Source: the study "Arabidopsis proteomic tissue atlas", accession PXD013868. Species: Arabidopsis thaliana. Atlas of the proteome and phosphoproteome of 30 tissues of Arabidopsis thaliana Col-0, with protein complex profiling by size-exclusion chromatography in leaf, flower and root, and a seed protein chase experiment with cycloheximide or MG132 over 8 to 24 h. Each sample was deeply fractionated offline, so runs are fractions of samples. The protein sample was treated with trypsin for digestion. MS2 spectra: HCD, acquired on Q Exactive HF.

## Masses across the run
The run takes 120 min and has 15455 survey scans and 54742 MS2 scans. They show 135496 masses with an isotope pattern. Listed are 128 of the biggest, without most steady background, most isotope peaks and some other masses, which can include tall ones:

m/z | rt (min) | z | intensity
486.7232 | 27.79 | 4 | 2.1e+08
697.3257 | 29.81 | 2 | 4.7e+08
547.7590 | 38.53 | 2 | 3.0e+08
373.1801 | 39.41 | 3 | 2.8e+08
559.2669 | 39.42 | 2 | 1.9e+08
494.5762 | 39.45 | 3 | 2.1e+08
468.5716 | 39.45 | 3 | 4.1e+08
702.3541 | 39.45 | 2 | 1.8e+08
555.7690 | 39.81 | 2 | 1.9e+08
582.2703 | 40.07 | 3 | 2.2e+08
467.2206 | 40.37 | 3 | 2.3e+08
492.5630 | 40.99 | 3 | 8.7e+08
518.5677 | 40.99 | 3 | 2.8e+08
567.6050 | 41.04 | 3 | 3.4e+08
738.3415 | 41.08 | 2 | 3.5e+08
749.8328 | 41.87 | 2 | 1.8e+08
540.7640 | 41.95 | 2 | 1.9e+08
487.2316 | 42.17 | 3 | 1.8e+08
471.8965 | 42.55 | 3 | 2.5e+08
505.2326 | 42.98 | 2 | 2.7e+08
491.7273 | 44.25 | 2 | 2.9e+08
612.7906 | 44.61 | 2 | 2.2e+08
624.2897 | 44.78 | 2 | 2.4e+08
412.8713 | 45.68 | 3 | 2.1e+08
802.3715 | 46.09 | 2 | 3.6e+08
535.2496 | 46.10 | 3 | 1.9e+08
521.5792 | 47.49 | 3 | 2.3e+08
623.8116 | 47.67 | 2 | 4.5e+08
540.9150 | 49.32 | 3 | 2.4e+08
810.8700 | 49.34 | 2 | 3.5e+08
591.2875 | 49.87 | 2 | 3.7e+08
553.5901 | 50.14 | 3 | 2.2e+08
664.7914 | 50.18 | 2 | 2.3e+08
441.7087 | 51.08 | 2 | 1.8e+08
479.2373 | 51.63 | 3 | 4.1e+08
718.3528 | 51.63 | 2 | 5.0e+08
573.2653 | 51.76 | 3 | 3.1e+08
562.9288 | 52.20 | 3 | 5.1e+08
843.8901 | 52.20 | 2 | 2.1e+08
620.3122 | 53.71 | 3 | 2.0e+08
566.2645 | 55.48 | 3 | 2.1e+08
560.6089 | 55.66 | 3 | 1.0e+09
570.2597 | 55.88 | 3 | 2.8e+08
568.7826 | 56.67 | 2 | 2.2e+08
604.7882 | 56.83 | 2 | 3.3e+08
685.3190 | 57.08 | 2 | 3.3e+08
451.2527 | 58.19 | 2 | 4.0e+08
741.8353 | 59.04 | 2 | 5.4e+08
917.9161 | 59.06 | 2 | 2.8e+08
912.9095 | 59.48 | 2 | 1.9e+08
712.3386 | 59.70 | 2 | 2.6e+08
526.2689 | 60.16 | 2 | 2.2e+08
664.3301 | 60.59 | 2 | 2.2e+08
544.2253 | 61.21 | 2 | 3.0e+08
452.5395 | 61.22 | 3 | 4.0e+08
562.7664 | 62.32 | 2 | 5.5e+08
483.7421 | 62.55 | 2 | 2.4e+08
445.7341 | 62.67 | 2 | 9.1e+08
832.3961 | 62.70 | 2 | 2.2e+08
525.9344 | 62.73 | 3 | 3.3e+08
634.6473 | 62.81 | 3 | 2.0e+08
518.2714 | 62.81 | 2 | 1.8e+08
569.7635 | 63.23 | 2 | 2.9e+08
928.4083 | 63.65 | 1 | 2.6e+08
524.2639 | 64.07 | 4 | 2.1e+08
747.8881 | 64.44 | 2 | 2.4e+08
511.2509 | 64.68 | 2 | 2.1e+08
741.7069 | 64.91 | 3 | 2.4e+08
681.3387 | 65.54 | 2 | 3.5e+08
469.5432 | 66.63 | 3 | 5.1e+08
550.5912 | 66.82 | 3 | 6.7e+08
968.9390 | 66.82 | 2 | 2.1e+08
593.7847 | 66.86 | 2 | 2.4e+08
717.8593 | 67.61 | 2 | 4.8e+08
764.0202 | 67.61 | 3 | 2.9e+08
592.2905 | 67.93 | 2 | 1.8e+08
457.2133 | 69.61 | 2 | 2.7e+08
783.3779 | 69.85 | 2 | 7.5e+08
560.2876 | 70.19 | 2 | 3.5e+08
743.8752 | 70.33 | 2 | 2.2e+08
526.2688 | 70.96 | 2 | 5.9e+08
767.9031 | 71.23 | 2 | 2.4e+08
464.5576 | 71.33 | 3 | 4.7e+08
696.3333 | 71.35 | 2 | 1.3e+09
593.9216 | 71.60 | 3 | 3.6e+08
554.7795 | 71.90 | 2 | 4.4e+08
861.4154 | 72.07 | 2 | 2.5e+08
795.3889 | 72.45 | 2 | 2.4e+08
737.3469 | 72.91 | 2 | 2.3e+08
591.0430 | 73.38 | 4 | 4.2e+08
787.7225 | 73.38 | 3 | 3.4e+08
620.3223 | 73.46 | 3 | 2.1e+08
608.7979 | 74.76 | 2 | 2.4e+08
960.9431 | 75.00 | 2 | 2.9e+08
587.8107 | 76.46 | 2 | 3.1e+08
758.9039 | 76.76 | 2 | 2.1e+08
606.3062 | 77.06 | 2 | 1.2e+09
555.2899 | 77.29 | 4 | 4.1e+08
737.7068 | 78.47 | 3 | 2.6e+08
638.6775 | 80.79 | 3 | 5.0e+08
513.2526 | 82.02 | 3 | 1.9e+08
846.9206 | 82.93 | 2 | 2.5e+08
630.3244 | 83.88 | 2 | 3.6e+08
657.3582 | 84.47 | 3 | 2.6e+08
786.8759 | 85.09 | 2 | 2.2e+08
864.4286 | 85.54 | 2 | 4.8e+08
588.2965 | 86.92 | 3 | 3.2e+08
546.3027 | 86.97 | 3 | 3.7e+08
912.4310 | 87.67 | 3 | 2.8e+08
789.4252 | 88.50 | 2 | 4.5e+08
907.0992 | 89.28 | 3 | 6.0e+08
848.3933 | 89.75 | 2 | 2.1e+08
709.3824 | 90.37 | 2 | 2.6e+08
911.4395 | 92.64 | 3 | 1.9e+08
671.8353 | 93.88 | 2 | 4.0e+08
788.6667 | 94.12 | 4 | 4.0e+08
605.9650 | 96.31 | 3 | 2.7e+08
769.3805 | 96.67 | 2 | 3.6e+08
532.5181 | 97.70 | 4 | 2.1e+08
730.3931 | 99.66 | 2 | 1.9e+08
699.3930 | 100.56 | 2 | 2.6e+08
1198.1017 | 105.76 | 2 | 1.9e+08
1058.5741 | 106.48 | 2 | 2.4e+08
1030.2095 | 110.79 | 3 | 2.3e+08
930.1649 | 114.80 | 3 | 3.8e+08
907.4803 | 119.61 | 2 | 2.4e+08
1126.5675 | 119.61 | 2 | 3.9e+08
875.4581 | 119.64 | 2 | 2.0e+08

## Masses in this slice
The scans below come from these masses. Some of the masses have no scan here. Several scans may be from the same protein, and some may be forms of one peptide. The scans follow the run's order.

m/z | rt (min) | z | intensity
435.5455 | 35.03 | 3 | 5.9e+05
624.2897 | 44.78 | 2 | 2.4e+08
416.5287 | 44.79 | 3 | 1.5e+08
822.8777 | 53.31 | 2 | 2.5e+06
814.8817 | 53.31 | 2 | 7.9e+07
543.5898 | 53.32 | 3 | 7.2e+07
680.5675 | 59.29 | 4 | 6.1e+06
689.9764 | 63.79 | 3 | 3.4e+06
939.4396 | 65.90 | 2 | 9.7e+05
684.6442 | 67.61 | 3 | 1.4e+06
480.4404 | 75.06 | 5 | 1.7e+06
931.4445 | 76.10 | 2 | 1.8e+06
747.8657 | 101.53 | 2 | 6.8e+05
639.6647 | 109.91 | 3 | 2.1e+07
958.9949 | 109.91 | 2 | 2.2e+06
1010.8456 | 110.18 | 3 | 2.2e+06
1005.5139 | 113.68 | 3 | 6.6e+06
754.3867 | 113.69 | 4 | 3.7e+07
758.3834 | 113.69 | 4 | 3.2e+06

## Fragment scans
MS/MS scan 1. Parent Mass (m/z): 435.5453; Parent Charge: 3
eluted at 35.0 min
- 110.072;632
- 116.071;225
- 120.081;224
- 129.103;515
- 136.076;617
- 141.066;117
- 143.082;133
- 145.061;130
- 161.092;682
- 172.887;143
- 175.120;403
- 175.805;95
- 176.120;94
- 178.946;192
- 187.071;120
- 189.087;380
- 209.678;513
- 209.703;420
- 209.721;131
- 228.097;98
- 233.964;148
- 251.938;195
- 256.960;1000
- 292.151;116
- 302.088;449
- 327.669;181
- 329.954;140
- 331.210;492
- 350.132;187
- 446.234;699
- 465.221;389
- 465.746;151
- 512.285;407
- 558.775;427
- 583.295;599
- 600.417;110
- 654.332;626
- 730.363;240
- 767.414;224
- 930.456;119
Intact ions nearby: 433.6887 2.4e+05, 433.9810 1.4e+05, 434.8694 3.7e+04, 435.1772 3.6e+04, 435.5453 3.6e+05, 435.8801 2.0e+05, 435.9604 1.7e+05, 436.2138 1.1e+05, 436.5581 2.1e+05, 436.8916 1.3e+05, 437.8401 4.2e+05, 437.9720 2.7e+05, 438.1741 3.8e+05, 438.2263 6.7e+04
Leading candidate: TSGEYLAHN[Deamidated]GVR - 0.99
From: Probable 2,3-bisphosphoglycerate-independent phosphoglycerate mutase 2 (PGM2, Q9M9K1)
Annotation:
y4+: 446.234
a2+: 161.092
H immonium: 110.072
y6+: 654.332
Y immonium: 136.076
y5+: 583.295
y3+: 331.210
y10++: 558.775
y1+: 175.120
b2+: 189.087
y7+: 767.414
internal GEY: 350.132
y6++: 327.669
y8++: 465.746
internal SG: 145.061
internal GE: 187.071
y5++: 292.151
b3-H2O+: 228.097

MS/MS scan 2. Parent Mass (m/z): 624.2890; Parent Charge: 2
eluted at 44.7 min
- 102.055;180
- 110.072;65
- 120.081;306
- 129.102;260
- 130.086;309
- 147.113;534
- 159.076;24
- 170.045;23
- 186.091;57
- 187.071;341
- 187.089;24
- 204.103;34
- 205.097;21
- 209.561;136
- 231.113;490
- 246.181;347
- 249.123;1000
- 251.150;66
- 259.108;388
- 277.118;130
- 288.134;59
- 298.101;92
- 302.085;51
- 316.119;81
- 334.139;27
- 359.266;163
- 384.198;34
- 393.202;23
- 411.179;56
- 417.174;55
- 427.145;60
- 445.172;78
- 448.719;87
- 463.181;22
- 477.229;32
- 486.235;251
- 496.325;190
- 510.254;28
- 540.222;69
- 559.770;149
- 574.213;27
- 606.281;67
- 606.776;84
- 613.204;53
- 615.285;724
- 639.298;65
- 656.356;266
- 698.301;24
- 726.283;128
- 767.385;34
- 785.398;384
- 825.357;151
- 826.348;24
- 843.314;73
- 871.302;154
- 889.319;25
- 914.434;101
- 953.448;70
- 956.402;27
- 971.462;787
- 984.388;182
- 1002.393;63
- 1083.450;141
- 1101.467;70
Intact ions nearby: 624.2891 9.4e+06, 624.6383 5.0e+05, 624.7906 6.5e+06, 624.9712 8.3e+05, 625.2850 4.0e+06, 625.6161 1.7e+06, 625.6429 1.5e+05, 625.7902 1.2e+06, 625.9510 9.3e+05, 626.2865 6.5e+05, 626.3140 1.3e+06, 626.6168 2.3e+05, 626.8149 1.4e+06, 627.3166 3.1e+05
Leading candidate: EFGEEC[Carbamidomethyl]HLVK - 0.99
From: UDP-sulfoquinovose synthase, chloroplastic (SQD1, O48917)
Annotation:
a2+: 249.123
y8+: 971.462
precursor-H2O++: 615.285
y1+: 147.113
b2-H2O+: 259.108
y6+: 785.398
y2+: 246.181
internal GE: 187.071
y1-NH3+: 130.086
F immonium: 120.081
y5+: 656.356
y1-H2O+: 129.102
y8++: 486.235
y4+: 496.325
b8-H2O+: 984.388
a1+: 102.055
y3+: 359.266
b7-H2O+: 871.302
y9++: 559.770
b9-H2O+: 1083.450
b2+: 277.118
y7+: 914.434
y7-H2O++: 448.719
b4-H2O+: 445.172
y8-H2O+: 953.448
b9+: 1101.467
internal EC[Carbamidomethyl]HL: 540.222
internal HL: 251.150
H immonium: 110.072
b8+: 1002.393
internal C[Carbamidomethyl]HL: 411.179
y6-H2O++: 384.198
y6-H2O+: 767.385
y8-H2O++: 477.229
b5-H2O+: 574.213
b3+: 334.139
b7+: 889.319
internal GE-CO: 159.076
y6++: 393.202
b4+: 463.181
internal FG: 205.097

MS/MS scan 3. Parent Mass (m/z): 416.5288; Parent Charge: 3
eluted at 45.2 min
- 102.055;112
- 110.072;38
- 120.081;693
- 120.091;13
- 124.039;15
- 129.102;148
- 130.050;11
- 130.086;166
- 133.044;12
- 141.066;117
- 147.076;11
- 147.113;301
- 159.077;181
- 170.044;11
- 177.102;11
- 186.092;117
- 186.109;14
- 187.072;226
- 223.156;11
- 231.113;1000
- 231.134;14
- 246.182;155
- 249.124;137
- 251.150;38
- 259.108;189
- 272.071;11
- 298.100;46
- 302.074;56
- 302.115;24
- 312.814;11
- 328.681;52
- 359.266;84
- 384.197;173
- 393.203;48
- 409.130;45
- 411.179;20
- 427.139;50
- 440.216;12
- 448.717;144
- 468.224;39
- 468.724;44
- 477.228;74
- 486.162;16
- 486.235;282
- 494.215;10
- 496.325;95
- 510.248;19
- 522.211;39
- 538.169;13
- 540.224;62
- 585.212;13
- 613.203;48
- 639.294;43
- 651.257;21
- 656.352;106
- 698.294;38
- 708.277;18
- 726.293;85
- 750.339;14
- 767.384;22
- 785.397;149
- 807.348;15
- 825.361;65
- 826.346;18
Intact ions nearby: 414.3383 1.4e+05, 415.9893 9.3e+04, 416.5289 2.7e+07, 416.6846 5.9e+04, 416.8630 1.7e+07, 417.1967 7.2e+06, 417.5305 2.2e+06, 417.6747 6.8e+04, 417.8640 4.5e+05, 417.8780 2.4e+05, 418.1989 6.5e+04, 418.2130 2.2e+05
The same neutral mass as scan 2, at another charge. Shared peaks include that scan's y1+, y2+, y3+, y4+, y5+, y6+, y6++ and y8++.
Leading candidate: EFGEEC[Carbamidomethyl]HLVK - 0.99
From: UDP-sulfoquinovose synthase, chloroplastic (SQD1, O48917)
Annotation:
F immonium: 120.081
y1+: 147.113
y8++: 486.235
internal GE: 187.072
b2-H2O+: 259.108
internal GE-CO: 159.077
y6-H2O++: 384.197
y1-NH3+: 130.086
y2+: 246.182
y6+: 785.397
y1-H2O+: 129.102
y7-H2O++: 448.717
a2+: 249.124
a1+: 102.055
y5+: 656.352
y4+: 496.325
y3+: 359.266
y8-H2O++: 477.228
internal EC[Carbamidomethyl]HL: 540.224
y5++: 328.681
internal EC[Carbamidomethyl]H: 427.139
y6++: 393.203
internal EC[Carbamidomethyl]H-H2O: 409.130
internal HL: 251.150
H immonium: 110.072
y6-H2O+: 767.384
internal C[Carbamidomethyl]HL: 411.179
internal C[Carbamidomethyl]HLV: 510.248
C(cam) immonium: 133.044
internal HL-CO: 223.156

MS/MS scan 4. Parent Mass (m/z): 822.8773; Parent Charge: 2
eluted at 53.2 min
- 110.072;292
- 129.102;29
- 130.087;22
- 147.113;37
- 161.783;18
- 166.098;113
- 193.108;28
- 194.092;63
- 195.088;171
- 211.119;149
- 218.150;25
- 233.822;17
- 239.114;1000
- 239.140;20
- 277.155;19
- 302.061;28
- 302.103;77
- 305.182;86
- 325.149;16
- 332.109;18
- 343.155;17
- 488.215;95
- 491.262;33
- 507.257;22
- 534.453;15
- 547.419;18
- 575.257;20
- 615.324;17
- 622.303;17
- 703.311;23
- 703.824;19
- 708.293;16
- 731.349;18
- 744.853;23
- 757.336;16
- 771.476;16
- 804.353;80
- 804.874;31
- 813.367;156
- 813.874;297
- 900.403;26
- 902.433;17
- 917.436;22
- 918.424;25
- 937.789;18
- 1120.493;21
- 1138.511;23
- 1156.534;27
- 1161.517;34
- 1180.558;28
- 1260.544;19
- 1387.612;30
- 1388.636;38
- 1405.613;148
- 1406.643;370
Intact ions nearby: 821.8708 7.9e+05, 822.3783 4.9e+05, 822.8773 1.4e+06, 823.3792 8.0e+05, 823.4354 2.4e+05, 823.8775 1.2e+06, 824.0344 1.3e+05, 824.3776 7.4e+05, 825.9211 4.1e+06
Leading candidate: HTPEGATLESDW[Oxidation]SAK - 0.40
From: Transketolase-1, chloroplastic (TKL-1, Q8RWV0), if the peptide is right
Annotation:
b2+: 239.114
y13+: 1406.643
precursor-H2O++: 813.874
H immonium: 110.072
a2+: 211.119
y3+: 305.182
y13-H2O+: 1388.636
y1+: 147.113
y1-H2O+: 129.102
y11+: 1180.558
b9-H2O+: 918.424
y2+: 218.150
b11+: 1138.511
y4+: 507.257
y1-NH3+: 130.087
b11-H2O+: 1120.493
b6-H2O+: 575.257
y13++: 703.824
internal ESD: 332.109

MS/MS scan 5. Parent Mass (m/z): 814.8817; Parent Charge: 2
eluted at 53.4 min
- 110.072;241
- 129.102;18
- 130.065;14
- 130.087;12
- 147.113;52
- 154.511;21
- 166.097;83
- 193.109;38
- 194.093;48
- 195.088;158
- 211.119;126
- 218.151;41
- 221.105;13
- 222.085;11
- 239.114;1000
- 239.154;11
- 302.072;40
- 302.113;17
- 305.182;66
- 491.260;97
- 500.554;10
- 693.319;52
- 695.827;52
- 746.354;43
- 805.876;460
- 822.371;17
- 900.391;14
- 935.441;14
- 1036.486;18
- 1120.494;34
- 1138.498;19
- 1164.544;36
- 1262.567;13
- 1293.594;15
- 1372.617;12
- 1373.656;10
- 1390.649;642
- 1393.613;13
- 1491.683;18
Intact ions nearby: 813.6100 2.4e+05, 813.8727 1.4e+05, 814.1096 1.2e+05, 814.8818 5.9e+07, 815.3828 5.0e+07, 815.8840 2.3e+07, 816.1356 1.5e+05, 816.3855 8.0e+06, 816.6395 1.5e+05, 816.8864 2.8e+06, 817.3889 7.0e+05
Leading candidate: HTPEGATLESDWSAK - 0.99
From: Transketolase-1, chloroplastic (TKL-1, Q8RWV0)
Annotation:
b2+: 239.114
y13+: 1390.649
precursor-H2O++: 805.876
H immonium: 110.072
a2+: 211.119
y4+: 491.260
y3+: 305.182
y1+: 147.113
y13++: 695.827
y6+: 693.319
y14++: 746.354
y2+: 218.151
y11+: 1164.544
b11-H2O+: 1120.494
b11+: 1138.498
y1-H2O+: 129.102
y14+: 1491.683
y9+: 1036.486
y7+: 822.371
internal DW: 302.113
y12+: 1293.594
y8+: 935.441
b2-H2O+: 221.105
b13-H2O+: 1393.613
y1-NH3+: 130.087

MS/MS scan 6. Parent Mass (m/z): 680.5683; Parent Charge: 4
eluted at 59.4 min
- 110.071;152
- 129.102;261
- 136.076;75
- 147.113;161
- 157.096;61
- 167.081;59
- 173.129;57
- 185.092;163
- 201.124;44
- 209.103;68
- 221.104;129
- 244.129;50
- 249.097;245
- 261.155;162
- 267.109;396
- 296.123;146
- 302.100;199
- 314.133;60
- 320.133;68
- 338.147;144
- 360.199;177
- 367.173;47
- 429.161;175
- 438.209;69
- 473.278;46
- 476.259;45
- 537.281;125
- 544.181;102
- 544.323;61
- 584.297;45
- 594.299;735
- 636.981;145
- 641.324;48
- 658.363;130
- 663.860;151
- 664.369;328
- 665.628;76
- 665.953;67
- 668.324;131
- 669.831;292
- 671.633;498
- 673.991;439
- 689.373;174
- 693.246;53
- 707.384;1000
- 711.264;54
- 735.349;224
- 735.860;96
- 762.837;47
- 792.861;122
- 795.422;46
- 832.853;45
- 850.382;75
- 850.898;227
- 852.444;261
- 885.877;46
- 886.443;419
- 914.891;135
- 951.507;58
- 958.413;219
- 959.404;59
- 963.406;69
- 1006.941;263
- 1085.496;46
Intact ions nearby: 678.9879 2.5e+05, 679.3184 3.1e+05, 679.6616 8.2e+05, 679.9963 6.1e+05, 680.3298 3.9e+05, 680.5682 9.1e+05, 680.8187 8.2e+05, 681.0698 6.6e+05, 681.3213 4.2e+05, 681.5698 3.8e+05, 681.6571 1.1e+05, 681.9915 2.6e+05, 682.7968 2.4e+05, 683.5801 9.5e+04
Leading candidate: AHGTAVGLPSEDDMGNSEVGHNALGAGR - 0.99
From: Probable 2,3-bisphosphoglycerate-independent phosphoglycerate mutase 2 (PGM2, Q9M9K1) (or a close relative)
Annotation:
b8+: 707.384
b7+: 594.299
y20+++: 671.633
y14++: 669.831
y20++: 1006.941
internal VG-CO: 129.102
y9+: 852.444
y15++: 735.349
y19++: 958.413
y4+: 360.199
internal PSED: 429.161
b8-H2O+: 689.373
internal PS: 185.092
H immonium: 110.071
internal PSE-H2O: 296.123
y18++: 914.891
y7+: 658.363
b6+: 537.281
y16++: 792.861
y17++: 850.382
b5+: 438.209
b2+: 209.103
y6+: 544.323
internal VG: 157.096
internal PSE: 314.133
internal PS-H2O: 167.081
y10+: 951.507
y13++: 641.324
b4+: 367.173
y8+: 795.422
y5+: 473.278
y12++: 584.297
y10++: 476.259

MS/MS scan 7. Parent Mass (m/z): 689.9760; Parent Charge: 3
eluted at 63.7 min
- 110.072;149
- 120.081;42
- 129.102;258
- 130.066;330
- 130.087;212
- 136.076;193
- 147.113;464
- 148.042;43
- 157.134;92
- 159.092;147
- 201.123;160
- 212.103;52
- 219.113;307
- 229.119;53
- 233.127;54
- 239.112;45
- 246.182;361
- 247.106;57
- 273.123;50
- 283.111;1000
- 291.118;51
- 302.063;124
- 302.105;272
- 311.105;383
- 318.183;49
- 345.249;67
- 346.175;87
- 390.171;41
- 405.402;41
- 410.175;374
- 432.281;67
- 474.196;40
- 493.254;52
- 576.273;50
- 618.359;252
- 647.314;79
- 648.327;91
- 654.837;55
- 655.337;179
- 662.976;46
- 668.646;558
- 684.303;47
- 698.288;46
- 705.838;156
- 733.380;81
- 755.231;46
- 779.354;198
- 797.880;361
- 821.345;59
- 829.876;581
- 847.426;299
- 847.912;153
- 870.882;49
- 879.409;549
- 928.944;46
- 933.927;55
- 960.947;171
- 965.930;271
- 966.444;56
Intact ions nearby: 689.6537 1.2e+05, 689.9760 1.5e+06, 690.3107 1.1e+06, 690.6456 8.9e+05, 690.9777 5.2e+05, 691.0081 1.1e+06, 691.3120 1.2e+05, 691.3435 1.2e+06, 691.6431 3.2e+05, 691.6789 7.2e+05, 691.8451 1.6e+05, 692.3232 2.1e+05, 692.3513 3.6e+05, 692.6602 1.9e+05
Leading candidate: M[Oxidation]YVTM[Oxidation]DRYENDWSVVK - 0.99
From: Probable 2,3-bisphosphoglycerate-independent phosphoglycerate mutase 2 (PGM2, Q9M9K1)
Annotation:
a2+: 283.111
y13++: 829.876
precursor-CH4SO+++: 668.646
y14++: 879.409
y1+: 147.113
b2+: 311.105
b3+: 410.175
y13-CH4SO++: 797.880
y2+: 246.182
y7+: 847.426
y1-H2O+: 129.102
y5+: 618.359
y1-NH3+: 130.087
y12++: 779.354
Y immonium: 136.076
y15++: 960.947
internal VT: 201.123
y11++: 705.838
W immonium: 159.092
y10++: 648.327
b3-CH4SO+: 346.175
y6+: 733.380
y3+: 345.249
y4+: 432.281
b2-CH4SO+: 247.106
precursor-NH3+++: 684.303
y15-CH4SO++: 928.944

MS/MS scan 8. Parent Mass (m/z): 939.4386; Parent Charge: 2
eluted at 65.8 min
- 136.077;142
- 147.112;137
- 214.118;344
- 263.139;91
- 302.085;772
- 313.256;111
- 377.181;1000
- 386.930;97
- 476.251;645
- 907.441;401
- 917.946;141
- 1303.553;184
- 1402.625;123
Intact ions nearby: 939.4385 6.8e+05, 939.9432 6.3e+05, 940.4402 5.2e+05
Leading candidate: [Carbamyl]-GIYVVTADHGNAEDM[Oxidation]VK - 0.40
From: Probable 2,3-bisphosphoglycerate-independent phosphoglycerate mutase 2 (PGM2, Q9M9K1) (or a close relative), if the peptide is right
Annotation:
b3+: 377.181
b4+: 476.251
precursor-CH4SO++: 907.441
b2+: 214.118
y12+: 1303.553
Y immonium: 136.077
y1+: 147.112
y13+: 1402.625
internal YV: 263.139

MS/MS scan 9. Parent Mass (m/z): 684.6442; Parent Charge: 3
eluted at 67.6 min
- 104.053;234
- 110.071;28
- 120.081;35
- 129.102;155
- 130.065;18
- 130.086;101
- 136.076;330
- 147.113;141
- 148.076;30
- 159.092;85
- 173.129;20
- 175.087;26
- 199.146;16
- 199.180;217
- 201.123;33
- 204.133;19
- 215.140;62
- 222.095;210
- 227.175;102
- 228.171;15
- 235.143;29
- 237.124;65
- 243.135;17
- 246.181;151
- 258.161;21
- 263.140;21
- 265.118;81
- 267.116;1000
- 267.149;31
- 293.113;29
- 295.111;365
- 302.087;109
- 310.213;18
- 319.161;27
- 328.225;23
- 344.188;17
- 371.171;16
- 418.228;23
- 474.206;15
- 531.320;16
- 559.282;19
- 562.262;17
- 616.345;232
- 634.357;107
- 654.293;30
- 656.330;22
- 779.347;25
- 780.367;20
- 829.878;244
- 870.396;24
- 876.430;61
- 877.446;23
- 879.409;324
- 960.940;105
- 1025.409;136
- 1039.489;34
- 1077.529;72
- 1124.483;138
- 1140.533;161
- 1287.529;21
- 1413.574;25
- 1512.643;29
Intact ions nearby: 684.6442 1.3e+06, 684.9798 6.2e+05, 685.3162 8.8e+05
Relative to scan 7, this peptide measures about 16.00 Da lighter. The peaks in common include that scan's y1+, y2+, y12++, y13++, y14++ and y15++. Moved by the same mass: scan 7's b2+ to 295.111.
Leading candidate: MYVTM[Oxidation]DRYENDWSVVK - 0.80; alternatively MYVTMDRYENDW[Oxidation]SVVK - 0.05
The peaks do not settle the modification site.
From: Probable 2,3-bisphosphoglycerate-independent phosphoglycerate mutase 2 (PGM2, Q9M9K1)
Annotation, assuming the first:
a2+: 267.116
b2+: 295.111
Y immonium: 136.076
y14++: 879.409
y13++: 829.878
M immonium: 104.053
y1-H2O+: 129.102
y2+: 246.181
y1+: 147.113
y15++: 960.940
y1-NH3+: 130.086
W immonium: 159.092
internal YE-CO: 265.118
internal VT: 201.123
internal YV-CO: 235.143
internal YE: 293.113
y12++: 779.347
y14-H2O++: 870.396
y3-NH3+: 328.225
internal YV: 263.140
y3++: 173.129
y2-H2O+: 228.171

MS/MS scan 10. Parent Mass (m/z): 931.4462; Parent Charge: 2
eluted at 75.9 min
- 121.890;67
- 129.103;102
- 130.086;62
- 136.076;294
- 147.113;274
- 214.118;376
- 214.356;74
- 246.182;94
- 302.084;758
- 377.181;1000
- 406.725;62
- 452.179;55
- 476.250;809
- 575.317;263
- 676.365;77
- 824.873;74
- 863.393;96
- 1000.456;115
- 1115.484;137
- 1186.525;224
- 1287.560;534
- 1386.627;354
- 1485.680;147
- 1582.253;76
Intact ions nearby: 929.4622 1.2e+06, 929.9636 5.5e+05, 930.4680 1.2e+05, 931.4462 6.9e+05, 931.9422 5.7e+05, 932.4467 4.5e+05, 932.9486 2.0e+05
Leading candidate: [Carbamyl]-GIYVVTADHGNAEDMVK - 0.90
From: Probable 2,3-bisphosphoglycerate-independent phosphoglycerate mutase 2 (PGM2, Q9M9K1) (or a close relative)
Annotation:
b3+: 377.181
b4+: 476.250
y12+: 1287.560
b2+: 214.118
y13+: 1386.627
Y immonium: 136.076
y1+: 147.113
b5+: 575.317
y11+: 1186.525
b14+: 1485.680
y10+: 1115.484
y9+: 1000.456
y1-H2O+: 129.103
y8+: 863.393
y2+: 246.182
b6+: 676.365
y15++: 824.873
y1-NH3+: 130.086

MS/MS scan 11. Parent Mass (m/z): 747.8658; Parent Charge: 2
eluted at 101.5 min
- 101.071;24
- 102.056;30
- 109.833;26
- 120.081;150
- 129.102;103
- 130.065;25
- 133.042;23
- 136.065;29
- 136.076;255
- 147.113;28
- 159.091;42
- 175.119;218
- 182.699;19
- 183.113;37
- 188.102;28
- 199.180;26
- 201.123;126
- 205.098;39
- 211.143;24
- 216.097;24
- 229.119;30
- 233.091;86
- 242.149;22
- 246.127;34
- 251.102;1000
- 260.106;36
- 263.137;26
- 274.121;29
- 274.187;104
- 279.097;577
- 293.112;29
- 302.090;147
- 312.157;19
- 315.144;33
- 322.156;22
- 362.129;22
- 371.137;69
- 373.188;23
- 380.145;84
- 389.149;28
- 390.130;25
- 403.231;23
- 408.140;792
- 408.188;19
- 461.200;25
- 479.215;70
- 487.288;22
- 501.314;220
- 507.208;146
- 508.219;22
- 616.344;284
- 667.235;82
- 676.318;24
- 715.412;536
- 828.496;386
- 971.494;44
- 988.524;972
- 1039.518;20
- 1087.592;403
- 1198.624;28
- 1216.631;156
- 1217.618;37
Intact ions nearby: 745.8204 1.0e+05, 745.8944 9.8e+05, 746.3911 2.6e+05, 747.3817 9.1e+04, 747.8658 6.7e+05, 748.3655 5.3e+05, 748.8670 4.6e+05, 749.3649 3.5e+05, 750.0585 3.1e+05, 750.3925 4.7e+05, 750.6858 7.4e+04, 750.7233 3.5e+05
Leading candidate: N[Deamidated]YEVC[Carbamidomethyl]IVDNLVR - 0.98
From: UDP-sulfoquinovose synthase, chloroplastic (SQD1, O48917)
Annotation:
a2+: 251.102
y8+: 988.524
b3+: 408.140
b2+: 279.097
y6+: 715.412
y9+: 1087.592
y7+: 828.496
y5+: 616.344
Y immonium: 136.076
y4+: 501.314
y1+: 175.119
y10+: 1216.631
b4+: 507.208
internal EV-CO: 201.123
y2+: 274.187
a3+: 380.145
b5+: 667.235
a4+: 479.215
internal EVC[Carbamidomethyl]-H2O: 371.137
y8-NH3+: 971.494
internal VC[Carbamidomethyl]: 260.106
internal C[Carbamidomethyl]I-CO: 246.127
E immonium: 102.056
internal EV: 229.119
internal YE: 293.112
internal C[Carbamidomethyl]I: 274.121
y10-H2O+: 1198.624
internal EVC[Carbamidomethyl]: 389.149
b3-H2O+: 390.130
internal VC[Carbamidomethyl]I: 373.188
C(cam) immonium: 133.042

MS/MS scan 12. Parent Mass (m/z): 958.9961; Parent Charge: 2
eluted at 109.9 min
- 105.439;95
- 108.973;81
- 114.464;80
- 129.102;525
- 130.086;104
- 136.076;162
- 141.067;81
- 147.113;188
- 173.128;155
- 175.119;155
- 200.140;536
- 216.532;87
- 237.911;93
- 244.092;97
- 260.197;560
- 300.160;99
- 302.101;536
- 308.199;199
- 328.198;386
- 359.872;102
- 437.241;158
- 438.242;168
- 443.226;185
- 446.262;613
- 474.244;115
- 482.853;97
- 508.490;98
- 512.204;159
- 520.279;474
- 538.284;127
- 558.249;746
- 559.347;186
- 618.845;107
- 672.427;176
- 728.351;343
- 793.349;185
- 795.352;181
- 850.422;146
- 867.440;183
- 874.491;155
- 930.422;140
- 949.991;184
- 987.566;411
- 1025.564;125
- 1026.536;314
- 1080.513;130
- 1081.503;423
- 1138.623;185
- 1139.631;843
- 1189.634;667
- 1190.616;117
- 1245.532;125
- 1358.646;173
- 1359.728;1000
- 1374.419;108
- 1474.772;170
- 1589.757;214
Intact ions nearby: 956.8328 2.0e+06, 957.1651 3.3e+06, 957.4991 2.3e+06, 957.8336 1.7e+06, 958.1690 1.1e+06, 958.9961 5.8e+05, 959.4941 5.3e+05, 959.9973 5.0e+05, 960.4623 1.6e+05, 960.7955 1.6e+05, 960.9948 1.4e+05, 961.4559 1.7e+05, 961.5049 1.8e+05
Leading candidate: AKQDDGLSDLSDILGELK - 0.99
From: SNAP25 homologous protein SNAP33 (SNAP33, Q9S7P9)
Annotation:
y13+: 1359.728
b5+: 558.249
y11+: 1189.634
y4+: 446.262
y2+: 260.197
b2+: 200.140
y1-H2O+: 129.102
y9+: 987.566
b3+: 328.198
b7+: 728.351
y1+: 147.113
y5+: 559.347
b4+: 443.226
precursor-H2O++: 949.991
y6+: 672.427
b13+: 1358.646
y14+: 1474.772
y8+: 874.491
y16-H2O++: 850.422
b9+: 930.422
y1-NH3+: 130.086
internal QD: 244.092

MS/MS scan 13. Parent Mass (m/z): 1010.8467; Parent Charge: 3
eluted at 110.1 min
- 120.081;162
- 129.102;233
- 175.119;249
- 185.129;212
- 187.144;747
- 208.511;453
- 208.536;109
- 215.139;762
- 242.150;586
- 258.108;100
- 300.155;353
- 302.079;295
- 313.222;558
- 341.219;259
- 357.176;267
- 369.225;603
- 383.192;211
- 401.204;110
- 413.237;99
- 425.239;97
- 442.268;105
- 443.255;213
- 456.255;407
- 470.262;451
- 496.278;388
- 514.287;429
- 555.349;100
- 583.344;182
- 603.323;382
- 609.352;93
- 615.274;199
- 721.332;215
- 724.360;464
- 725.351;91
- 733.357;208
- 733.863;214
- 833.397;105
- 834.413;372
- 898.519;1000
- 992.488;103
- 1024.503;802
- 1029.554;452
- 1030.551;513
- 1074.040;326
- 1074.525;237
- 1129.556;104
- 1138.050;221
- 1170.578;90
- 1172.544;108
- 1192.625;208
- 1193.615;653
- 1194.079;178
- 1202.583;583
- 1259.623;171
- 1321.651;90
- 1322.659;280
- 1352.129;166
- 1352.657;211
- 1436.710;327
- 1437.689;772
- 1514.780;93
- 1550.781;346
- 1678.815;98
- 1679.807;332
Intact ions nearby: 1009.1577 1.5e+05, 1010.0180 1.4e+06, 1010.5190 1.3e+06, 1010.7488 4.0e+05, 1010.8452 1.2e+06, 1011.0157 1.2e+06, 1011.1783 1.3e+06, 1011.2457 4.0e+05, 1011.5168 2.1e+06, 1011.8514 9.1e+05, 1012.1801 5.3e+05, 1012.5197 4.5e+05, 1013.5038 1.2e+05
Leading candidate: TILDAIEQVGGIYVVTADHGNAEDM[Oxidation]VKR - 0.90
From: Probable 2,3-bisphosphoglycerate-independent phosphoglycerate mutase 2 (PGM2, Q9M9K1)
Annotation:
y19++: 1024.503
b2+: 215.139
a2+: 187.144
y22++: 1202.583
internal IEQV: 470.262
b5+: 514.287
b5-H2O+: 496.278
internal LDA: 300.155
y20++: 1074.040
internal EQV: 357.176
y1+: 175.119
y21++: 1138.050
y13-H2O++: 721.332
b4+: 443.255
y22-NH3++: 1194.079
y25++: 1352.129
y10+: 1172.544
y21-NH3++: 1129.556
internal ILDA: 413.237
b4-H2O+: 425.239
b6-H2O+: 609.352
y22-CH4SO++: 1170.578

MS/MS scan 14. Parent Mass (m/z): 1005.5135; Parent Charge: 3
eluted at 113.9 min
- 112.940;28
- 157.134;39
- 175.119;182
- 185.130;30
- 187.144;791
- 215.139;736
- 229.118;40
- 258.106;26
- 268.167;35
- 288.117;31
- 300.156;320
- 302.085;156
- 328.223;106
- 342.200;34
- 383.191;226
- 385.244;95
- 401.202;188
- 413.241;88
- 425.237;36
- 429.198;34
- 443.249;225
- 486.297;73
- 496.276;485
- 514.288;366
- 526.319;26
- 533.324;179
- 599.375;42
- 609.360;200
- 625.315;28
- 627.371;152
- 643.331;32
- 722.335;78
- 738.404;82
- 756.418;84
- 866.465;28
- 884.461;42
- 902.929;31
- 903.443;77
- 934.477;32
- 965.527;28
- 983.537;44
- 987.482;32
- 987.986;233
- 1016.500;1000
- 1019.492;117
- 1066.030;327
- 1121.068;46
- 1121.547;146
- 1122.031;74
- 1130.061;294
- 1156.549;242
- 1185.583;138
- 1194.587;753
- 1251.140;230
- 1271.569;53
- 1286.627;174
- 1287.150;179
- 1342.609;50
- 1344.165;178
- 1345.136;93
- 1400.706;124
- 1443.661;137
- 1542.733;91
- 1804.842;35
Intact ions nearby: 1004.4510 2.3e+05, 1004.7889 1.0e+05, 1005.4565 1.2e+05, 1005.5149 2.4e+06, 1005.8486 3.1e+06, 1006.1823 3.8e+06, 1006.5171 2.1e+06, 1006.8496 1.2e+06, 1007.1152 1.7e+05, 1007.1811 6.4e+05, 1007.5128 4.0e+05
Relative to scan 13, the neutral mass is about 16.00 Da lighter. Shared peaks include that scan's b2+, b4+, b5+ and y1+. Shifted by that mass, divided by the ion's charge: scan 13's y10+ to 1156.549, y19++ to 1016.500, y20++ to 1066.030, y21++ to 1130.061, y22++ to 1194.587.
Leading candidate: TILDAIEQVGGIYVVTADHGNAEDMVKR - 0.99
From: Probable 2,3-bisphosphoglycerate-independent phosphoglycerate mutase 2 (PGM2, Q9M9K1)
Annotation:
y19++: 1016.500
a2+: 187.144
y22++: 1194.587
b2+: 215.139
b5-H2O+: 496.276
b5+: 514.288
y20++: 1066.030
internal LDA: 300.156
y21++: 1130.061
y10+: 1156.549
y18++: 987.986
y23++: 1251.140
b4+: 443.249
b6-H2O+: 609.360
y1+: 175.119
y4+: 533.324
y25++: 1344.165
y24++: 1286.627
b6+: 627.371
y21-NH3++: 1121.547
y22-H2O++: 1185.583
y13+: 1443.661
y26++: 1400.706
y9+: 1019.492
b3+: 328.223
y14+: 1542.733
internal ILDA: 413.241
b7+: 756.418
b7-H2O+: 738.404
y13++: 722.335
y11+: 1271.569
y12+: 1342.609
y21-H2O++: 1121.068
b9+: 983.537
b8+: 884.461
a6+: 599.375
internal LD: 229.118
internal AI-CO: 157.134
b4-H2O+: 425.237
y16+: 1804.842
internal ILD: 342.200
internal DAIE: 429.198
y16++: 902.929
internal TAD: 288.117
internal AI: 185.130
b9-H2O+: 965.527
b8-H2O+: 866.465
internal EQ: 258.106

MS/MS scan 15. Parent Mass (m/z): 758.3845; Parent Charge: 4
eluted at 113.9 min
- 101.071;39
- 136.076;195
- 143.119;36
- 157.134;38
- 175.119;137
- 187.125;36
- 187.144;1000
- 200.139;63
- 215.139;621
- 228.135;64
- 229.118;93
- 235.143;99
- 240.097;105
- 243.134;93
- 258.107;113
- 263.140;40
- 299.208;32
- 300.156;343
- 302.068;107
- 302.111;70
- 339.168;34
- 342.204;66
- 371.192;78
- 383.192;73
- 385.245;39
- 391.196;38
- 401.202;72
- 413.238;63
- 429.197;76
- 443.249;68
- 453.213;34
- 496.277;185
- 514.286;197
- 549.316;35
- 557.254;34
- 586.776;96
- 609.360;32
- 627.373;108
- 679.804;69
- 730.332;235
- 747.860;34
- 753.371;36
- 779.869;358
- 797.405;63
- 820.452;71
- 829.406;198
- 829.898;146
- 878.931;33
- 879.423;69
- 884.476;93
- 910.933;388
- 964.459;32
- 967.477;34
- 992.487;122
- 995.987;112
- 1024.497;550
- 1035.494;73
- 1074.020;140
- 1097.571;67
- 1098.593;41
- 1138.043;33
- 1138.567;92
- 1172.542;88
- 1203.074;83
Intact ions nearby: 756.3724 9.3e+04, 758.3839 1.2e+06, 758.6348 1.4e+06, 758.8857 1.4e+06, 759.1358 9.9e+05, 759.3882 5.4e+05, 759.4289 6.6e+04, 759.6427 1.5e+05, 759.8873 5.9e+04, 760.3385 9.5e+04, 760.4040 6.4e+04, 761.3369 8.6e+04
The same neutral mass as scan 13, in a different charge state, but 4 min later. Recurring here: that scan's b2+, b4+, b5+, y1+, y10+, y19++ and y20++.
Leading candidate: TILDAIEQVGGIYVVTADHGNAEDM[Oxidation]VKR - 0.99
From: Probable 2,3-bisphosphoglycerate-independent phosphoglycerate mutase 2 (PGM2, Q9M9K1)
Annotation:
a2+: 187.144
b2+: 215.139
y19++: 1024.497
y16++: 910.933
y14++: 779.869
internal LDA: 300.156
y13++: 730.332
y15++: 829.406
b5+: 514.286
Y immonium: 136.076
b5-H2O+: 496.277
y20++: 1074.020
y1+: 175.119
internal EQ: 258.107
y18++: 995.987
b6+: 627.373
internal EQ-H2O: 240.097
internal YV-CO: 235.143
y10++: 586.776
internal LD: 229.118
internal IE: 243.134
b8+: 884.476
y10+: 1172.542
internal IEQ: 371.192
internal DAIE: 429.197
y9+: 1035.494
y12++: 679.804
b4+: 443.249
b11+: 1097.571
internal ILD: 342.204
internal QV: 228.135
internal QV-CO: 200.139
y15-CH4SO++: 797.405
internal ILDA: 413.238
internal YV: 263.140
Q immonium: 101.071
internal GGIY: 391.196
y4+: 549.316
y17++: 967.477
y16-CH4SO++: 878.931
b6-H2O+: 609.360

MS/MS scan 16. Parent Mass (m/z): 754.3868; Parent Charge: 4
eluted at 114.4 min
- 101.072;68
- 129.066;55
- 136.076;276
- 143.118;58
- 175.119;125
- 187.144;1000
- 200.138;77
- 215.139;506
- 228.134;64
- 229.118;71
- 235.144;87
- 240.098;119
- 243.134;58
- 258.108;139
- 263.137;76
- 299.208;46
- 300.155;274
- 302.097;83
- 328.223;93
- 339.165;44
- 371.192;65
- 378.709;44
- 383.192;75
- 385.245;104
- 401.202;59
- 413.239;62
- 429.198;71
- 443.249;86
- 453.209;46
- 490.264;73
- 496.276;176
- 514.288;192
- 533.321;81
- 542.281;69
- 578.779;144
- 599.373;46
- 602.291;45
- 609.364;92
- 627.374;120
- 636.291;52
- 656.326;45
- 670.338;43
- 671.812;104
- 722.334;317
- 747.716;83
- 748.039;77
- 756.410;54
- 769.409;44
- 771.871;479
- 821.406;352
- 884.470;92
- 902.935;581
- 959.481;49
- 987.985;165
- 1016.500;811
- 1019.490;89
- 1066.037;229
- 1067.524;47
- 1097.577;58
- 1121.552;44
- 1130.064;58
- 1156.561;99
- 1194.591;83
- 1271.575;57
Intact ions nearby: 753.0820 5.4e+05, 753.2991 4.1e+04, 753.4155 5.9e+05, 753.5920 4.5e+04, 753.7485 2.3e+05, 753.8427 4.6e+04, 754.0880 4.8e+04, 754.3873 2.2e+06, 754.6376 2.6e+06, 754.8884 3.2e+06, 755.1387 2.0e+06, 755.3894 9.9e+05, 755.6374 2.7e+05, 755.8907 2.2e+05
Same neutral mass as scan 14, at another charge. Recurring here: scan 14's y11+, y13++, y16++, y18++, y19++, y20++, y21++ and y22++.
Leading candidate: TILDAIEQVGGIYVVTADHGNAEDMVKR - 0.99
From: Probable 2,3-bisphosphoglycerate-independent phosphoglycerate mutase 2 (PGM2, Q9M9K1)
Annotation:
a2+: 187.144
y19++: 1016.500
y16++: 902.935
b2+: 215.139
y14++: 771.871
y15++: 821.406
y13++: 722.334
Y immonium: 136.076
internal LDA: 300.155
y20++: 1066.037
b5+: 514.288
b5-H2O+: 496.276
y18++: 987.985
y10++: 578.779
internal EQ: 258.108
y1+: 175.119
b6+: 627.374
internal EQ-H2O: 240.098
y12++: 671.812
y10+: 1156.561
b3+: 328.223
b8+: 884.470
b6-H2O+: 609.364
y9+: 1019.490
internal YV-CO: 235.144
b4+: 443.249
y22++: 1194.591
y4+: 533.321
internal QV-CO: 200.138
internal YV: 263.137
internal LD: 229.118
internal DAIE: 429.198
Q immonium: 101.072
internal IEQ: 371.192
internal QV: 228.134
internal ILDA: 413.239
y21++: 1130.064
internal IE: 243.134
b11+: 1097.577
y11+: 1271.575
b7+: 756.410
y11++: 636.291
y17++: 959.481
a6+: 599.373
y16+++: 602.291
y21-NH3++: 1121.552

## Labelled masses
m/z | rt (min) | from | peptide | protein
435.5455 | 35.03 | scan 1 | TSGEYLAHN[Deamidated]GVR | PGM2
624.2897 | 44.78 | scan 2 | EFGEEC[Carbamidomethyl]HLVK | SQD1
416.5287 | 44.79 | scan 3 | EFGEEC[Carbamidomethyl]HLVK | SQD1
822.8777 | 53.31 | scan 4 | HTPEGATLESDW[Oxidation]SAK (only a guess) | TKL-1, if the peptide is right
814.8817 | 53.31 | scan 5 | HTPEGATLESDWSAK | TKL-1
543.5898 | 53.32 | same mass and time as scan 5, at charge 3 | HTPEGATLESDWSAK | TKL-1
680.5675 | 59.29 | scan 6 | AHGTAVGLPSEDDMGNSEVGHNALGAGR | PGM2 (or a close relative)
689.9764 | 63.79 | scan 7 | M[Oxidation]YVTM[Oxidation]DRYENDWSVVK | PGM2
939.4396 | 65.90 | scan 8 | [Carbamyl]-GIYVVTADHGNAEDM[Oxidation]VK (only a guess) | PGM2 (or a close relative), if the peptide is right
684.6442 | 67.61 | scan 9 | MYVTM[Oxidation]DRYENDWSVVK (site uncertain) | PGM2
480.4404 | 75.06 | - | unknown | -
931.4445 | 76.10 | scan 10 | [Carbamyl]-GIYVVTADHGNAEDMVK | PGM2 (or a close relative)
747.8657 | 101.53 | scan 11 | N[Deamidated]YEVC[Carbamidomethyl]IVDNLVR | SQD1
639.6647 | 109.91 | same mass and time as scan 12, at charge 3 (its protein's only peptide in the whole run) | AKQDDGLSDLSDILGELK | SNAP33 (rests on one peptide)
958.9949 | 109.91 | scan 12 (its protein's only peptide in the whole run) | AKQDDGLSDLSDILGELK | SNAP33 (rests on one peptide)
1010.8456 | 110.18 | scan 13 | TILDAIEQVGGIYVVTADHGNAEDM[Oxidation]VKR | PGM2
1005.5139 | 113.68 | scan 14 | TILDAIEQVGGIYVVTADHGNAEDMVKR | PGM2
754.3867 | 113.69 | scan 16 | TILDAIEQVGGIYVVTADHGNAEDMVKR | PGM2
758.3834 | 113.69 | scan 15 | TILDAIEQVGGIYVVTADHGNAEDM[Oxidation]VKR | PGM2

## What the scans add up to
- Scans 1, 6, 7, 9, 10, 13, 14, 15 and 16: 5 peptides of Probable 2,3-bisphosphoglycerate-independent phosphoglycerate mutase 2 (PGM2, Q9M9K1). These scans cover residues 66-93, 208-223, 342-353 and 455-482 of its 560 residues. 2 of the peptides could also come from a close relative. Scan 8 may belong here too.
- Scans 2, 3 and 11: 2 peptides of UDP-sulfoquinovose synthase, chloroplastic (SQD1, O48917). These scans cover residues 108-119 and 216-225 of its 477 residues.